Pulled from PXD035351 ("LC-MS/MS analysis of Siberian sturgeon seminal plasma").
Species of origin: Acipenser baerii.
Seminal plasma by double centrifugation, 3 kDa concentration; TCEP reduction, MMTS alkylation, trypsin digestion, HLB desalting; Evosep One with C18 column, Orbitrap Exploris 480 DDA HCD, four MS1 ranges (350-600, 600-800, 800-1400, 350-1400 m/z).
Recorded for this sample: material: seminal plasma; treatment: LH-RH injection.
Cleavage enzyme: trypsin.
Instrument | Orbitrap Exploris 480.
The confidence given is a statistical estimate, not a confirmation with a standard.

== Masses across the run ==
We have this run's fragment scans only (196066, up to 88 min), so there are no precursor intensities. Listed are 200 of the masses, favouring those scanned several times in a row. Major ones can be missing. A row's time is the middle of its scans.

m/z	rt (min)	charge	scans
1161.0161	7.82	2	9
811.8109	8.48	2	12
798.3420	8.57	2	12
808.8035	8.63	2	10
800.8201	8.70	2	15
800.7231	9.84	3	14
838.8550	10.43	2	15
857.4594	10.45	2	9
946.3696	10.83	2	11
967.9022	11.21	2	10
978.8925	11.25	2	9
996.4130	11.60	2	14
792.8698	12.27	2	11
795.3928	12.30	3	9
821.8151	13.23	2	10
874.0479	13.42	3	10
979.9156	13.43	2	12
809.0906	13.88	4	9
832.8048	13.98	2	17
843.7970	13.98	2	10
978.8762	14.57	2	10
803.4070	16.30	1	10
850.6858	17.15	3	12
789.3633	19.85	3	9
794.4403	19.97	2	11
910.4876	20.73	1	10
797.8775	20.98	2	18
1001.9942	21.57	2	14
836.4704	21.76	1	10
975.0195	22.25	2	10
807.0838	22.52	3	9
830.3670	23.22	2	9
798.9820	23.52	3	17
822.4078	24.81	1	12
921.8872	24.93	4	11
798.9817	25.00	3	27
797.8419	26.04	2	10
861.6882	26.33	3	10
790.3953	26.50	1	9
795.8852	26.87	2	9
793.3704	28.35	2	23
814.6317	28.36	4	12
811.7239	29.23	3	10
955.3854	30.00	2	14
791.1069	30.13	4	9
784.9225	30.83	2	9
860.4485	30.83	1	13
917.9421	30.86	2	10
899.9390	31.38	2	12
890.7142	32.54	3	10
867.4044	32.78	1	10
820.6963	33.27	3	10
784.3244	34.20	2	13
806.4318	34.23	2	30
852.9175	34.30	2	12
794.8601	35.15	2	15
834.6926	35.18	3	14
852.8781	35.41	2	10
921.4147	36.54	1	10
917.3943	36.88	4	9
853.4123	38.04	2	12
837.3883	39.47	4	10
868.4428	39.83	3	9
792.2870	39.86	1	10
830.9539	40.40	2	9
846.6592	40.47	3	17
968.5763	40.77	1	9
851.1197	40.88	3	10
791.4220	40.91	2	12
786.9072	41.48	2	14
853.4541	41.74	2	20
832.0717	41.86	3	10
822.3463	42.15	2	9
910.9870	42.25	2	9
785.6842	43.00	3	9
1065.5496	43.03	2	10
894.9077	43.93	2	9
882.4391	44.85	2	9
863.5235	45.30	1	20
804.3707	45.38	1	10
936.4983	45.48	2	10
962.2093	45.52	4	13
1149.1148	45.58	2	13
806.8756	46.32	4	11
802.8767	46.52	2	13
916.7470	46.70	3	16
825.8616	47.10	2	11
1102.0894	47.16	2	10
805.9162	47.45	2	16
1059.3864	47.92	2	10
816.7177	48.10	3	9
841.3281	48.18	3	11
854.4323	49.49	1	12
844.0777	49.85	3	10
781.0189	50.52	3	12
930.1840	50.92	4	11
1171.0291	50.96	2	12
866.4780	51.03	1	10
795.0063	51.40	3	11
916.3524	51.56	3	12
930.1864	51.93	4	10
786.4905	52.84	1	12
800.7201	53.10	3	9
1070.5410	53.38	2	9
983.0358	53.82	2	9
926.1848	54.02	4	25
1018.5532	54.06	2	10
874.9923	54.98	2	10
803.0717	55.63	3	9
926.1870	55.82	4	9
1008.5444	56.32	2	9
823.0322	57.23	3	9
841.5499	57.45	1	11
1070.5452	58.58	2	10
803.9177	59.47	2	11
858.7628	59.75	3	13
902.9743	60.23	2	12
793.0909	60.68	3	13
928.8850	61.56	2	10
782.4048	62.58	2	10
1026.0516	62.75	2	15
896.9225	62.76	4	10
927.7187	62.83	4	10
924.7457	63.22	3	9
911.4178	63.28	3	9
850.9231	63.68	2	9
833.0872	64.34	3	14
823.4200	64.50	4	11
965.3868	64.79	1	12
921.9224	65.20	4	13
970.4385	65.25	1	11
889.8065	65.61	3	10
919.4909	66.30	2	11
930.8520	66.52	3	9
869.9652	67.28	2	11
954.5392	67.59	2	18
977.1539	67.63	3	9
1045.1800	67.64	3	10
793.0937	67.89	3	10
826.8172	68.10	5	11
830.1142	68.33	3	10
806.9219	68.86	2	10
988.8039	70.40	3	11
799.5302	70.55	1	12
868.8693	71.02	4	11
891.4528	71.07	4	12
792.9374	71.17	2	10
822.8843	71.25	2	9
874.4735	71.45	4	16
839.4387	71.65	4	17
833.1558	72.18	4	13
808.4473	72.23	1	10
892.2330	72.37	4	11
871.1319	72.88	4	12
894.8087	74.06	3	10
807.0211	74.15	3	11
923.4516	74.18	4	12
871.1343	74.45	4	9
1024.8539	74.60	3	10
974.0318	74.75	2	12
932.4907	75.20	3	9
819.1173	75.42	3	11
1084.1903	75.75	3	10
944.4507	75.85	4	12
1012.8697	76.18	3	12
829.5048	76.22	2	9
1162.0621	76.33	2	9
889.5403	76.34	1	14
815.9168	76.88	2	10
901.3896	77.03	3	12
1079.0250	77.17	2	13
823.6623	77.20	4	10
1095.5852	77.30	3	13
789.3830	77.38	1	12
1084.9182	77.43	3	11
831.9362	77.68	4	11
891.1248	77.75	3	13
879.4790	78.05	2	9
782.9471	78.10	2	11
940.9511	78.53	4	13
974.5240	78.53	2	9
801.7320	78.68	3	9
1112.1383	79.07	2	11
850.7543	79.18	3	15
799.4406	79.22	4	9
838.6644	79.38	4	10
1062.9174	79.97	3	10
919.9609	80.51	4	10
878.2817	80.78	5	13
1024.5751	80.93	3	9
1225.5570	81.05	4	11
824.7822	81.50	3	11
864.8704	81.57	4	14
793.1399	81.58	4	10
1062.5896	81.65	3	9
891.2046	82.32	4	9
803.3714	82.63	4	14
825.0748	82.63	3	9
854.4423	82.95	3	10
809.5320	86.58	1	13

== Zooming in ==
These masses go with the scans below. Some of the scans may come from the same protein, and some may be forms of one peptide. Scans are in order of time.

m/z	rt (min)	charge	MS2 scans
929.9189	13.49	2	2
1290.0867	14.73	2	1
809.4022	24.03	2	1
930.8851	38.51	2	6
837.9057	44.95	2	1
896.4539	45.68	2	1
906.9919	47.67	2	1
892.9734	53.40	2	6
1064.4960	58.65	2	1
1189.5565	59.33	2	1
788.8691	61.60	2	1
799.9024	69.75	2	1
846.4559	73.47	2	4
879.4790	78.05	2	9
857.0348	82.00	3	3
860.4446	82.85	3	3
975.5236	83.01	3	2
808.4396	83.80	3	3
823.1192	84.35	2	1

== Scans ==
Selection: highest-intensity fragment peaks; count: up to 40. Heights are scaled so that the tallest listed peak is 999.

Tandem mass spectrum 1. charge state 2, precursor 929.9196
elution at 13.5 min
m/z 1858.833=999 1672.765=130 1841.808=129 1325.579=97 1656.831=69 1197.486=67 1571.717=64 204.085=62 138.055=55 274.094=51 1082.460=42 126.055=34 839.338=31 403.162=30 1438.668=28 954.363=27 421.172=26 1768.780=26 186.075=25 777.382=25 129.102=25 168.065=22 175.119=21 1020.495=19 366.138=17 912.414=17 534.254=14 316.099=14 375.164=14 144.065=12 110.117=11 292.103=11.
What each peak is: 175.119: y1, 421.172: y3, 534.254: y4, 1197.486: b10, 1325.579: b11, 1438.668: b12, 1858.833: p
Plausible peptides:
1. LFTGC[Methylthio]C[Methylthio]LNPRKLC[Methylthio]PR [70%]
Source protein: Protein FAM26E (EOD39_2841, A0A444TY72, Acipenser ruthenus), if the peptide is right

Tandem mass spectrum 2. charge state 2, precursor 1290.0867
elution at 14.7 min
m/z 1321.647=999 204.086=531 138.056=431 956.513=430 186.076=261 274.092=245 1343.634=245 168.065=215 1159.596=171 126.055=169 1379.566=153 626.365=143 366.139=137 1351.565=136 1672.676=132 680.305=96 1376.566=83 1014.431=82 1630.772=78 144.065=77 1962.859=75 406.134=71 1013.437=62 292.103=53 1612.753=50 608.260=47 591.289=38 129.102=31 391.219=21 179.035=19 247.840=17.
What each peak is: -
Plausible peptides: no confident match

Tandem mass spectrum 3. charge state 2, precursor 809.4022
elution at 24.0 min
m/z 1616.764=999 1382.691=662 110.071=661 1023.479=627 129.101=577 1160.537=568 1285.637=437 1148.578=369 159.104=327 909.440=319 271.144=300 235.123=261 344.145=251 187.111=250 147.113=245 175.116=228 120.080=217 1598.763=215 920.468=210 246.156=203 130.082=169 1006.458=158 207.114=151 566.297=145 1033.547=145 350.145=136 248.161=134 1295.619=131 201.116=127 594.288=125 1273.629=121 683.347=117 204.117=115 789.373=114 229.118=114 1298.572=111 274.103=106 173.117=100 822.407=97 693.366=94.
What each peak is: 110.071: immonium H, 120.080: immonium F, 129.101: y1-H2O, 147.113: y1, 207.114: a2, 248.161: y2, 350.145: int PHD, 920.468: y8, 1033.547: y9, 1148.578: y10, 1285.637: y11, 1382.691: y12
Plausible peptides:
1. SFPHDITQQSDLTK picked at isotope +1 [99%]
Source protein: Uncharacterized protein (EOD39_3964, A0A444UKE9, Acipenser ruthenus)

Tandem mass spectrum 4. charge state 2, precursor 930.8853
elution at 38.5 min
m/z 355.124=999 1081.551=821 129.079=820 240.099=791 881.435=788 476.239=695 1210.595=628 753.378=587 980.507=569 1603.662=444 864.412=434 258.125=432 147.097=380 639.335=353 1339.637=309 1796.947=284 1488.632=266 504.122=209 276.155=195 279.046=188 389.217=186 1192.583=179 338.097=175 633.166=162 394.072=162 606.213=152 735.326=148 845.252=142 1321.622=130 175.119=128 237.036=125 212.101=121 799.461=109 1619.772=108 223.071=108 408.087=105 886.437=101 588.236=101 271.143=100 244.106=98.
What each peak is: 240.099: b2-H2O, 276.155: y2, 279.046: int C[Methylthio]E, 355.124: b3-H2O, 394.072: int DC[Methylthio]E, 408.087: int C[Methylthio]EE, 504.122: b4-H2O, 633.166: b5-H2O, 639.335: y5, 753.378: y6, 864.412: y7-NH3, 881.435: y7, 980.507: y8, 1081.551: y9, 1192.583: y10-H2O, 1210.595: y10, 1321.622: y11-H2O, 1339.637: y11, 1488.632: y12, 1603.662: y13
Plausible peptides:
1. EQDC[Methylthio]EETVQNYSLEK [99%]
Source protein: S-adenosylmethionine synthase (EOD39_6670, A0A444U9E4, Acipenser ruthenus)

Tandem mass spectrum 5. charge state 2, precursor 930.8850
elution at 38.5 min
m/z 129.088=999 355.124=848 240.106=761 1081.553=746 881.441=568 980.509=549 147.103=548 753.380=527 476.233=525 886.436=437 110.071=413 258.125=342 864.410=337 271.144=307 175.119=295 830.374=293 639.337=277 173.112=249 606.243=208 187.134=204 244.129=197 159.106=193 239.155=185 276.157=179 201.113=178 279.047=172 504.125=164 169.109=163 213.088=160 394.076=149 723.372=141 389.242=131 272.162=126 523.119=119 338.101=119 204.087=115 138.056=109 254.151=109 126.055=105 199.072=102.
The same precursor as scan 4 and at about the same time. The peaks in common include that scan's y2, y5, y6, y7, y8 and y9.
What each peak is: 276.157: y2, 355.124: b3-H2O, 389.242: y3, 394.076: int DC[Methylthio]E, 504.125: b4-H2O, 523.119: int DC[Methylthio]EE, 639.337: y5, 753.380: y6, 864.410: y7-NH3, 881.441: y7, 980.509: y8, 1081.553: y9
Plausible peptides:
1. EQDC[Methylthio]EETVQNYSLEK [99%]
Source protein: S-adenosylmethionine synthase (EOD39_6670, A0A444U9E4, Acipenser ruthenus)

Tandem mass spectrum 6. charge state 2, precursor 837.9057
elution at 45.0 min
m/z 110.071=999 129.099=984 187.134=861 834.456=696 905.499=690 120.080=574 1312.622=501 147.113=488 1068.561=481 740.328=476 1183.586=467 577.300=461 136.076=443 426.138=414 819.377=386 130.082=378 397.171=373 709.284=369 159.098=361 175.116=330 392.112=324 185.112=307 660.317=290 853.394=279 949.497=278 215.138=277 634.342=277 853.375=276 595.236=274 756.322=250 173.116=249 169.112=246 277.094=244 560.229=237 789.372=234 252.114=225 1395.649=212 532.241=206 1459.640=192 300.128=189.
What each peak is: 136.076: immonium Y, 147.113: y1, 215.138: b2, 392.112: int M[Oxidation]ED, 634.342: y6, 834.456: y8, 905.499: y9, 1068.561: y10, 1183.586: y11, 1312.622: y12, 1459.640: y13
Plausible peptides:
1. TLM[Oxidation]EDYASLSDTALK picked at isotope +1 [99%]
Source protein: F-actin-capping protein subunit alpha (EOD39_12463, A0A662YS71, Acipenser ruthenus)

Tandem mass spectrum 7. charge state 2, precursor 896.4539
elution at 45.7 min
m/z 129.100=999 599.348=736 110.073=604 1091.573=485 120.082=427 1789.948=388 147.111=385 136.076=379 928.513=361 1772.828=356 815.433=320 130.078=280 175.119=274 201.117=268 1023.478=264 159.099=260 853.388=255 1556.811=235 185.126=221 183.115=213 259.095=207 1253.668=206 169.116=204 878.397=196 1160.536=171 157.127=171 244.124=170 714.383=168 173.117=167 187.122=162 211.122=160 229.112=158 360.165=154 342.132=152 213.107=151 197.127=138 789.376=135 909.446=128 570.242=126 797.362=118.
What each peak is: 136.076: immonium Y, 147.111: y1, 570.242: b5-H2O, 599.348: y6, 714.383: y7, 815.433: y8, 928.513: y9, 1091.573: y10
Plausible peptides:
1. EVEETLYLTDPVQGAK [90%]
Source protein: F-actin-capping protein subunit alpha (EOD39_12463, A0A662YS71, Acipenser ruthenus)

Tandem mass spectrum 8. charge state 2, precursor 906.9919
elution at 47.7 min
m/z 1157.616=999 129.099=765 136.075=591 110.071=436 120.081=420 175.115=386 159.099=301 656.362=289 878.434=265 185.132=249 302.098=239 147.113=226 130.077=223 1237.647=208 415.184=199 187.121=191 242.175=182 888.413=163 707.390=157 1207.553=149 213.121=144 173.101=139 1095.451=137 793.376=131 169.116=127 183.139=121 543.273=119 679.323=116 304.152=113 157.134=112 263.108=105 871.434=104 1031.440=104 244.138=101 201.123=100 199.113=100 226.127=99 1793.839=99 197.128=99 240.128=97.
What each peak is: 147.113: y1, 302.098: b3, 415.184: b4, 543.273: b5, 656.362: b6, 1157.616: y11
Plausible peptides:
1. N[Deamidated]GELKIPAINVNDSVTK [70%]
Source protein: Adenosylhomocysteinase (ahcy-a, A0AAD8FX10, Acipenser oxyrinchus), if the peptide is right

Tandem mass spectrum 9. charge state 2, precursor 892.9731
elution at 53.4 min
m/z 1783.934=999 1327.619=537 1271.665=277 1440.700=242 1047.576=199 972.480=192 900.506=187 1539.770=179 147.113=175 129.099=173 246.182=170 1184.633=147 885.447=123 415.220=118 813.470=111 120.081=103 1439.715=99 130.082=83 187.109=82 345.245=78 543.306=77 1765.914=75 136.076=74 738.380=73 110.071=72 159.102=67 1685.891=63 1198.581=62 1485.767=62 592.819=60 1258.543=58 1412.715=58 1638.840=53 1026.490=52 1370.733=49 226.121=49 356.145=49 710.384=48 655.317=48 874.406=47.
What each peak is: 110.071: immonium H, 120.081: immonium F, 147.113: y1, 187.109: b2, 246.182: y2, 356.145: int PEE, 415.220: b4, 592.819: y10 2+, 710.384: a7, 738.380: b7, 813.470: y7, 885.447: b8, 900.506: y8, 972.480: b9, 1047.576: y9, 1184.633: y10, 1198.581: b11, 1271.665: y11, 1327.619: b12, 1370.733: y12, 1412.715: a13, 1440.700: b13, 1485.767: y13, 1539.770: b14, 1638.840: b15, 1685.891: y15
Plausible peptides:
1. VSLDVSHFSPEEIVVK [99%]
Source protein: Heat shock protein beta-1 (EOD39_18129, A0A444V1K6, Acipenser ruthenus)

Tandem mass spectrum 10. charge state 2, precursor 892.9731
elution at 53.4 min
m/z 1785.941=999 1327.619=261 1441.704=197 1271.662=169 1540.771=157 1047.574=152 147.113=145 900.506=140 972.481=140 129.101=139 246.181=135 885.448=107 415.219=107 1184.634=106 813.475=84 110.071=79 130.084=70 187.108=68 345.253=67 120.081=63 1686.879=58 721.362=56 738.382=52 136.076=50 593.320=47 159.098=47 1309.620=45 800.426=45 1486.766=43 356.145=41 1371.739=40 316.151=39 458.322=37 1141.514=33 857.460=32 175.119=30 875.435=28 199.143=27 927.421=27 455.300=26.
Same precursor as scan 9 and at about the same time. Shared peaks include scan 9's b12, y1, y2, y7, y8, y9, y10 and y11.
What each peak is: 110.071: immonium H, 120.081: immonium F, 129.101: y1-H2O, 130.084: y1-NH3, 147.113: y1, 187.108: b2, 199.143: int VV, 246.181: y2, 316.151: int SLD, 345.253: y3, 356.145: int PEE, 415.219: b4, 738.382: b7, 813.475: y7, 885.448: b8, 900.506: y8, 972.481: b9, 1047.574: y9, 1184.634: y10, 1271.662: y11, 1309.620: b12-H2O, 1327.619: b12
Plausible peptides:
1. VSLDVSHFSPEEIVVK [99%]
Source protein: Heat shock protein beta-1 (EOD39_18129, A0A444V1K6, Acipenser ruthenus)

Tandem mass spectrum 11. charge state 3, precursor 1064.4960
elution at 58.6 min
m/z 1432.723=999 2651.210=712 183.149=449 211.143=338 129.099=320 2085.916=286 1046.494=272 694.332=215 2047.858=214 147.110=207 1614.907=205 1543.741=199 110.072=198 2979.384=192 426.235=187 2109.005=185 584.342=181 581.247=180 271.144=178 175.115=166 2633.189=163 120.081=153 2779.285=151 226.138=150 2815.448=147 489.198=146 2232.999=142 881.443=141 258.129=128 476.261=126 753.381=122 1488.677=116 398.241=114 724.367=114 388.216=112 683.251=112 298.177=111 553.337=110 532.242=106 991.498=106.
What each peak is: 120.081: immonium F, 147.110: y1, 183.149: a2, 211.143: b2, 298.177: int PIS, 426.235: int PISGA, 753.381: y6, 881.443: y7, 2085.916: y17, 2232.999: y18, 2633.189: y22-H2O, 2651.210: y22, 2779.285: y24, 2979.384: y26
Plausible peptides:
1. IPISGAPSAYFPKEQDC[Methylthio]EETVQNYSLEK picked at isotope +2 [90%]
Source protein: S-adenosylmethionine synthase (EOD39_6670, A0A444U9E4, Acipenser ruthenus)

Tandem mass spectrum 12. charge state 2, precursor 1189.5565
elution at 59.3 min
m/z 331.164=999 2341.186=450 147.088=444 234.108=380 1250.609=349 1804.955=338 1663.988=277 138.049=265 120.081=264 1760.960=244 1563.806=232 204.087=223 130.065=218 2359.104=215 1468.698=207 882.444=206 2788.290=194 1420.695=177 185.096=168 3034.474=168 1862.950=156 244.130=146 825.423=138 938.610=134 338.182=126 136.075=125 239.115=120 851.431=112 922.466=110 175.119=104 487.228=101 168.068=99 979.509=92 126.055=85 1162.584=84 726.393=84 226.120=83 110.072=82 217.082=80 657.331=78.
What each peak is: -
Plausible peptides: no reliable match

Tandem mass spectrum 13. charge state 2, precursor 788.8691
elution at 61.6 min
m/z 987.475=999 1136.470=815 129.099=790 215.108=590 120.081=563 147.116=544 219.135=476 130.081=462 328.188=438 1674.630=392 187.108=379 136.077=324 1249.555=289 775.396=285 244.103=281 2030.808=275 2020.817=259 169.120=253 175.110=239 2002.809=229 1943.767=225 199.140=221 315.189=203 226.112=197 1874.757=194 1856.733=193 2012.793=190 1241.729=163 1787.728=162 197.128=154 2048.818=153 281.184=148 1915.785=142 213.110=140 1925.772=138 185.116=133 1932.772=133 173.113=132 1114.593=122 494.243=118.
What each peak is: 187.108: a2, 328.188: b3, 494.243: y9 2+, 775.396: y7, 987.475: y9, 1136.470: y10, 1249.555: y11
Plausible peptides:
1. DVLLC[Methylthio]PDASLEEAR [90%]
Source protein: protein deglycase (PARK7, A0AAD8G1I4, Acipenser oxyrinchus)

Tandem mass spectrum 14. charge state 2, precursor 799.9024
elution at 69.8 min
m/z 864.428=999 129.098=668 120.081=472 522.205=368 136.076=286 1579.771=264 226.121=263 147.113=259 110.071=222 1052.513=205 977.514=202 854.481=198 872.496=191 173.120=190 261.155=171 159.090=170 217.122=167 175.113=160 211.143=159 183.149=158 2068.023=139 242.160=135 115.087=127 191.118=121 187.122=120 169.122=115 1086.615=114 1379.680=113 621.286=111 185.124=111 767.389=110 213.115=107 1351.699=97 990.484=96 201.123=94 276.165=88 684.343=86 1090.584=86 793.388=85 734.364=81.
What each peak is: 120.081: immonium F, 147.113: y1, 191.118: a2, 261.155: y2, 621.286: b6, 734.364: b7, 767.389: y6, 864.428: y7, 977.514: y8, 1090.584: y9, 1379.680: y12
Plausible peptides:
1. AFDSSLIPMEFVNK picked at isotope +1 [99%]
Source protein: ATP-citrate synthase (EOD39_3678, A0A444ULR0, Acipenser ruthenus)

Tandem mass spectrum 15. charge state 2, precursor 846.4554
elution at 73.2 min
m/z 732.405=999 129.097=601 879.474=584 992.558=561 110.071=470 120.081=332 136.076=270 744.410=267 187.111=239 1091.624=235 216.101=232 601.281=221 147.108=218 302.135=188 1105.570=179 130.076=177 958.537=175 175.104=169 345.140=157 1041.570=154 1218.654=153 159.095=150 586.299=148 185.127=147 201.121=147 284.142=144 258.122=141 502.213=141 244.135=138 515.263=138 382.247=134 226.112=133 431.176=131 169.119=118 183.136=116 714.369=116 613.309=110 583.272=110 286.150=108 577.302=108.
What each peak is: 120.081: immonium F, 201.121: y2-NH3, 302.135: b3, 431.176: int SDLD, 515.263: int PGGFGV, 583.272: b6-H2O, 601.281: b6, 732.405: y8, 879.474: y9, 992.558: y10, 1091.624: y11
Plausible peptides:
1. VSDLDAVIFPGGFGVAK [90%]
Source protein: ES1 protein-like, mitochondrial (EOD39_17136, A0A444V463, Acipenser ruthenus)

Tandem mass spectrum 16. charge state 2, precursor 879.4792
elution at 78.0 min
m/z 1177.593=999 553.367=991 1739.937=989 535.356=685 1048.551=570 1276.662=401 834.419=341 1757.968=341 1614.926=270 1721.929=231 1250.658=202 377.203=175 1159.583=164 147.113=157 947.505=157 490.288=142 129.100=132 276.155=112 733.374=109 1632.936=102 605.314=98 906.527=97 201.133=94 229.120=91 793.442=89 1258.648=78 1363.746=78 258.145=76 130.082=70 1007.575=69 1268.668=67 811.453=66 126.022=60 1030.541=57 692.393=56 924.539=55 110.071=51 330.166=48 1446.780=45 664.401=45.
What each peak is: 147.113: y1, 258.145: y2-H2O, 276.155: y2, 377.203: y3, 490.288: y4, 733.374: y6, 1250.658: b11-H2O, 1268.668: b11
Plausible peptides:
1. ELGKRQAEIENLTEK [90%]
Source protein: E3 ubiquitin-protein ligase TRIM39 (EOD39_15570, A0A444UCW0, Acipenser ruthenus)

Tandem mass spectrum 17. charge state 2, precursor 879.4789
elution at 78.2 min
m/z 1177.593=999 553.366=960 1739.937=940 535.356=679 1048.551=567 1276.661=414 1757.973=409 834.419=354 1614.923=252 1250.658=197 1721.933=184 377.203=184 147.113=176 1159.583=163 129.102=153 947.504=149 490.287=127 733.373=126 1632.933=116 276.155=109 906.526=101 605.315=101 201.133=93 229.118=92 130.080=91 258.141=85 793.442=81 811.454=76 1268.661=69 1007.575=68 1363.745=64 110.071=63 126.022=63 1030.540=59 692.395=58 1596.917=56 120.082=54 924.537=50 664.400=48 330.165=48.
Same precursor as scan 16 and at about the same time. The peaks in common include scan 16's b11, y1, y2, y3, y4 and y6.
What each peak is: 129.102: y1-H2O, 147.113: y1, 276.155: y2, 377.203: y3, 490.287: y4, 733.373: y6, 1250.658: b11-H2O, 1268.661: b11, 1363.745: b12-H2O
Plausible peptides:
1. ELGKRQAEIENLTEK [90%]
Source protein: E3 ubiquitin-protein ligase TRIM39 (EOD39_15570, A0A444UCW0, Acipenser ruthenus)

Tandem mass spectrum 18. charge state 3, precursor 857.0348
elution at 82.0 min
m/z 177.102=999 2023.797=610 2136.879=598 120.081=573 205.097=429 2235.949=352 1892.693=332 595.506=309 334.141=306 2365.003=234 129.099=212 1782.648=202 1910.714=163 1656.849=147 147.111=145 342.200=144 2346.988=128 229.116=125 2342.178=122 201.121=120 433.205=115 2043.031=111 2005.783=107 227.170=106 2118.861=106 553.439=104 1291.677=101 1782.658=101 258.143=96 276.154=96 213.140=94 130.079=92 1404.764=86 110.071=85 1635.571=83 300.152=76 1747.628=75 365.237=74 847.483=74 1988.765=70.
What each peak is: -
Plausible peptides: not identified

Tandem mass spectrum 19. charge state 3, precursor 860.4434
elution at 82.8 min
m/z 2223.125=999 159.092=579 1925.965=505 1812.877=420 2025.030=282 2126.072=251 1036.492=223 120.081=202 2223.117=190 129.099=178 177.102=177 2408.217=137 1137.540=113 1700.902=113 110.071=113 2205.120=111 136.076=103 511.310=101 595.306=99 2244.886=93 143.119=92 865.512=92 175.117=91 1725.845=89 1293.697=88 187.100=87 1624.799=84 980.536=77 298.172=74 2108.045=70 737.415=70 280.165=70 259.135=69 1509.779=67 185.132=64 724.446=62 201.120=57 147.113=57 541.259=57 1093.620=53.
What each peak is: 120.081: immonium F, 143.119: a2, 159.092: immonium W, 175.117: y1, 737.415: y5, 865.512: y6, 980.536: y7, 1093.620: y8, 1293.697: y10, 1509.779: y12, 1624.799: y13, 1725.845: y14, 1812.877: y15, 1925.965: y16, 2025.030: y17, 2108.045: y18-H2O, 2126.072: y18, 2205.120: y19-H2O, 2223.125: y19
Plausible peptides:
1. AVWPTVLSTDSEAELDKWFTKR [99%]
Source protein: Ubiquitin domain-containing protein UBFD1 (EOD39_0249, A0A444UBF6, Acipenser ruthenus)

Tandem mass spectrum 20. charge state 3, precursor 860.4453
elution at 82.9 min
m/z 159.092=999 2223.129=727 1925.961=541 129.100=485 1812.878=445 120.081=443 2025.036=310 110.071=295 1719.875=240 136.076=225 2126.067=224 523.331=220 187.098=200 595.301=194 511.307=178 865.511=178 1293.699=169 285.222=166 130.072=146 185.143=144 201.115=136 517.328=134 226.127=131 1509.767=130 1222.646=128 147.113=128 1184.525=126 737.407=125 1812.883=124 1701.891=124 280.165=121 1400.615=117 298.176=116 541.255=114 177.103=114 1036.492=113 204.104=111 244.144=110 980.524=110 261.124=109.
Same precursor as scan 19 and at about the same time. The peaks in common include scan 19's y7, y10, y12, y15, y16, y17, y18 and y19.
What each peak is: 120.081: immonium F, 159.092: immonium W, 280.165: int PTV-H2O, 298.176: int PTV, 737.407: y5, 865.511: y6, 980.524: y7, 1222.646: y9, 1293.699: y10, 1509.767: y12, 1812.878: y15, 1925.961: y16, 2025.036: y17, 2126.067: y18, 2223.129: y19
Plausible peptides:
1. AVWPTVLSTDSEAELDKWFTKR [99%]
Source protein: Ubiquitin domain-containing protein UBFD1 (EOD39_0249, A0A444UBF6, Acipenser ruthenus)

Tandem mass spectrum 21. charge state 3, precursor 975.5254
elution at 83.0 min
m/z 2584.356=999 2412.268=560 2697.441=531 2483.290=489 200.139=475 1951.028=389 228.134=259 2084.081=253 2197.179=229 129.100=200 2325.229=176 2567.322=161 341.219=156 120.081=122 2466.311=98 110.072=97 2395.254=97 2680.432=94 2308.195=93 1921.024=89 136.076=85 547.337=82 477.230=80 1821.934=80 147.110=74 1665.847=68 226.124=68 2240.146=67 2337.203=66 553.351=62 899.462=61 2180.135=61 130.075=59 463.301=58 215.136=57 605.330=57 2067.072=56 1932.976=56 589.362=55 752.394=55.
What each peak is: 120.081: immonium F, 136.076: immonium Y, 147.110: y1, 200.139: a2, 228.134: b2, 341.219: b3, 477.230: y4, 605.330: y5, 752.394: y6, 899.462: y7, 1665.847: y14, 1821.934: y15, 1921.024: y16, 2067.072: y17-NH3, 2084.081: y17, 2180.135: y18-NH3, 2197.179: y18, 2308.195: y19-NH3, 2325.229: y19, 2395.254: y20-NH3, 2412.268: y20, 2483.290: y21, 2567.322: y22-NH3, 2584.356: y22, 2697.441: y23
Plausible peptides:
1. NLLTASQIYVRPGLELQEFFKDQSK [99%]
Source protein: Plasma protease C1 inhibitor-like isoform X1 (SERPING1, A0AAD8CH81, Acipenser oxyrinchus)

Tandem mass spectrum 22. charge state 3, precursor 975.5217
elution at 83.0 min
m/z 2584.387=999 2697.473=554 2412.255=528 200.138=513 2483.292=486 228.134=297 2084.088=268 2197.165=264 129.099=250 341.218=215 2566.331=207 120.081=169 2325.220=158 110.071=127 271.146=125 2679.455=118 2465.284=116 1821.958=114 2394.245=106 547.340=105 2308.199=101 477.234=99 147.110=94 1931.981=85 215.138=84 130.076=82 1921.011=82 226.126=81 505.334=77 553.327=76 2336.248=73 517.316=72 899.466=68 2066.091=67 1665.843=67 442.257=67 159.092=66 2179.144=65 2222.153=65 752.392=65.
The same precursor as scan 21 and at about the same time. Recurring here: scan 21's y16, y17, y18, y19, y20, y21, y22 and y23.
What each peak is: 120.081: immonium F, 147.110: y1, 200.138: a2, 215.138: int LT, 228.134: b2, 341.218: b3, 477.234: y4, 752.392: y6, 899.466: y7, 1665.843: y14, 1821.958: y15, 1921.011: y16, 2066.091: y17-H2O, 2084.088: y17, 2179.144: y18-H2O, 2197.165: y18, 2308.199: y19-NH3, 2325.220: y19, 2394.245: y20-H2O, 2412.255: y20, 2465.284: y21-H2O, 2483.292: y21, 2566.331: y22-H2O, 2584.387: y22, 2679.455: y23-H2O, 2697.473: y23
Plausible peptides:
1. NLLTASQIYVRPGLELQEFFKDQSK [99%]
Source protein: Plasma protease C1 inhibitor-like isoform X1 (SERPING1, A0AAD8CH81, Acipenser oxyrinchus)

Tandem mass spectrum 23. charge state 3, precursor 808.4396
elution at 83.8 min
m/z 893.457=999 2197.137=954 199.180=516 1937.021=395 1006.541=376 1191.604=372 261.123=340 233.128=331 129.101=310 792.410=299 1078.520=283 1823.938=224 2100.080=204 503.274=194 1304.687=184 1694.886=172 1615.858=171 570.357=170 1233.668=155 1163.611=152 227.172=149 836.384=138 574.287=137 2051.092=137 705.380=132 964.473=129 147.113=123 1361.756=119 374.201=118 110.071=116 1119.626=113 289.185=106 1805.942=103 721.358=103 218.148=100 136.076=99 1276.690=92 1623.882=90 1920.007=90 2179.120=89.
What each peak is: 129.101: y1-H2O, 136.076: immonium Y, 147.113: y1, 199.180: a2, 218.148: y2, 227.172: b2, 233.128: int PY-CO, 261.123: int PY, 289.185: y3, 574.287: int PYLEA, 705.380: y7, 721.358: int PYLEAF, 792.410: y8, 893.457: y9, 1006.541: y10, 1119.626: y11, 1233.668: y12, 1276.690: a11, 1304.687: b11, 1361.756: y13, 1694.886: y16, 1823.938: y17, 1920.007: y18-NH3, 1937.021: y18, 2100.080: y19, 2179.120: y20-H2O, 2197.137: y20
Plausible peptides:
1. LIPYLEAFDKNLITSSDTLAAK [99%]
Source protein: Ubiquitin domain-containing protein UBFD1 (EOD39_0249, A0A444UBF6, Acipenser ruthenus)

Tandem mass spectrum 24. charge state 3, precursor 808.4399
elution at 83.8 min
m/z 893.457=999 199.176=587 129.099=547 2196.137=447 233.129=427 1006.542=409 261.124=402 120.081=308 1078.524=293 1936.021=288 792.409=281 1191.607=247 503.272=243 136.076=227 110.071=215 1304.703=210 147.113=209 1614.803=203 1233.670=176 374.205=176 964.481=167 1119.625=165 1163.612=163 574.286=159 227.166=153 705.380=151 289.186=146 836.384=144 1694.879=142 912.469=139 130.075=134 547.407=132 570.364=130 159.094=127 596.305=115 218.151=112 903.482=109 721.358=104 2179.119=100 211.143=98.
The same precursor as scan 23 and at about the same time. The peaks in common include scan 23's y3, y7, y8, y9, y10, y11, y12 and y16.
What each peak is: 120.081: immonium F, 136.076: immonium Y, 147.113: y1, 211.143: int IP, 218.151: y2, 233.129: int PY-CO, 261.124: int PY, 289.186: y3, 374.205: int IPY, 574.286: int PYLEA, 705.380: y7, 721.358: int PYLEAF, 792.409: y8, 893.457: y9, 903.482: b16 2+, 912.469: y17 2+, 1006.542: y10, 1119.625: y11, 1233.670: y12, 1694.879: y16, 2179.119: y20-H2O
Plausible peptides:
1. LIPYLEAFDKNLITSSDTLAAK [99%]
Source protein: Ubiquitin domain-containing protein UBFD1 (EOD39_0249, A0A444UBF6, Acipenser ruthenus)

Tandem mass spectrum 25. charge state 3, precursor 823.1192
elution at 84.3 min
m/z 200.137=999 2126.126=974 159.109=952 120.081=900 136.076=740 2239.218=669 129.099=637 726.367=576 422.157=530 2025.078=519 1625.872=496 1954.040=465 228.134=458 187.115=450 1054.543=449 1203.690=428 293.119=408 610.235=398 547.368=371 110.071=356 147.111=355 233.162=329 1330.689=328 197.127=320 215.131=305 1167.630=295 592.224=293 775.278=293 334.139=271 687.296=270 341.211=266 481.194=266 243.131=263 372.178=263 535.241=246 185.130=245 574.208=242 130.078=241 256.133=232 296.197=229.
What each peak is: 120.081: immonium F, 136.076: immonium Y, 147.111: y1, 200.137: a2, 228.134: b2, 1625.872: y13, 1954.040: y16, 2025.078: y17, 2126.126: y18, 2239.218: y19
Plausible peptides:
1. NLLTASQIYVRPGLELQEFFK picked at isotope +1 [75%]
Source protein: Plasma protease C1 inhibitor-like isoform X1 (SERPING1, A0AAD8CH81, Acipenser oxyrinchus), if the peptide is right

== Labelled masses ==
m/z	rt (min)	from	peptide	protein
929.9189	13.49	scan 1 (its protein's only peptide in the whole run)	LFTGC[Methylthio]C[Methylthio]LNPRKLC[Methylthio]PR (uncertain)	Protein FAM26E (A0A444TY72), if the peptide is right (rests on one peptide)
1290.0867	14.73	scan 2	not assigned	-
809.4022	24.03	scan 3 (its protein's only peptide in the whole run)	SFPHDITQQSDLTK picked at isotope +1	Uncharacterized protein (A0A444UKE9) (rests on one peptide)
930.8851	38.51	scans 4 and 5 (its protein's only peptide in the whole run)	EQDC[Methylthio]EETVQNYSLEK	S-adenosylmethionine synthase (A0A444U9E4) (rests on one peptide)
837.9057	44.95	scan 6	TLM[Oxidation]EDYASLSDTALK picked at isotope +1	F-actin-capping protein subunit alpha (A0A662YS71)
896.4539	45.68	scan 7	EVEETLYLTDPVQGAK	F-actin-capping protein subunit alpha (A0A662YS71)
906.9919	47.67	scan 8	N[Deamidated]GELKIPAINVNDSVTK (uncertain)	ahcy-a, if the peptide is right
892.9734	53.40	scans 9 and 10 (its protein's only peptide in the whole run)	VSLDVSHFSPEEIVVK	Heat shock protein beta-1 (A0A444V1K6) (rests on one peptide)
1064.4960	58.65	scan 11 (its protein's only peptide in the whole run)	IPISGAPSAYFPKEQDC[Methylthio]EETVQNYSLEK picked at isotope +2	S-adenosylmethionine synthase (A0A444U9E4) (rests on one peptide)
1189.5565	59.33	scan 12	not assigned	-
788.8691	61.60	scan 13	DVLLC[Methylthio]PDASLEEAR	PARK7
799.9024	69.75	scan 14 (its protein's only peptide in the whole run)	AFDSSLIPMEFVNK picked at isotope +1	ATP-citrate synthase (A0A444ULR0) (rests on one peptide)
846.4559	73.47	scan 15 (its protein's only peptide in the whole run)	VSDLDAVIFPGGFGVAK	ES1 protein-like, mitochondrial (A0A444V463) (rests on one peptide)
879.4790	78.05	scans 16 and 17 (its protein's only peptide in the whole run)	ELGKRQAEIENLTEK	E3 ubiquitin-protein ligase TRIM39 (A0A444UCW0) (rests on one peptide)
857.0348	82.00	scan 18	not assigned	-
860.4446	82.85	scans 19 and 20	AVWPTVLSTDSEAELDKWFTKR	Ubiquitin domain-containing protein UBFD1 (A0A444UBF6)
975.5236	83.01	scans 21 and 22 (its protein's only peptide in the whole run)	NLLTASQIYVRPGLELQEFFKDQSK	SERPING1 (rests on one peptide)
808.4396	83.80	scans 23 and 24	LIPYLEAFDKNLITSSDTLAAK	Ubiquitin domain-containing protein UBFD1 (A0A444UBF6)
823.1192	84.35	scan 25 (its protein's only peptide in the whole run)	NLLTASQIYVRPGLELQEFFK picked at isotope +1 (uncertain)	SERPING1, if the peptide is right (rests on one peptide)

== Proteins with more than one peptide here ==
- Scans 4, 5 and 11: 2 peptides of S-adenosylmethionine synthase (EOD39_6670, A0A444U9E4, Acipenser ruthenus). These scans cover residues 372-399 of its 428 residues.
- Scans 6 and 7: 2 peptides of F-actin-capping protein subunit alpha (EOD39_12463, A0A662YS71, Acipenser ruthenus). These scans cover residues 205-220 and 236-250 of its 279 residues.
- Scans 19, 20, 23 and 24: 2 peptides of Ubiquitin domain-containing protein UBFD1 (EOD39_0249, A0A444UBF6, Acipenser ruthenus). These scans cover residues 871-914 of its 1208 residues.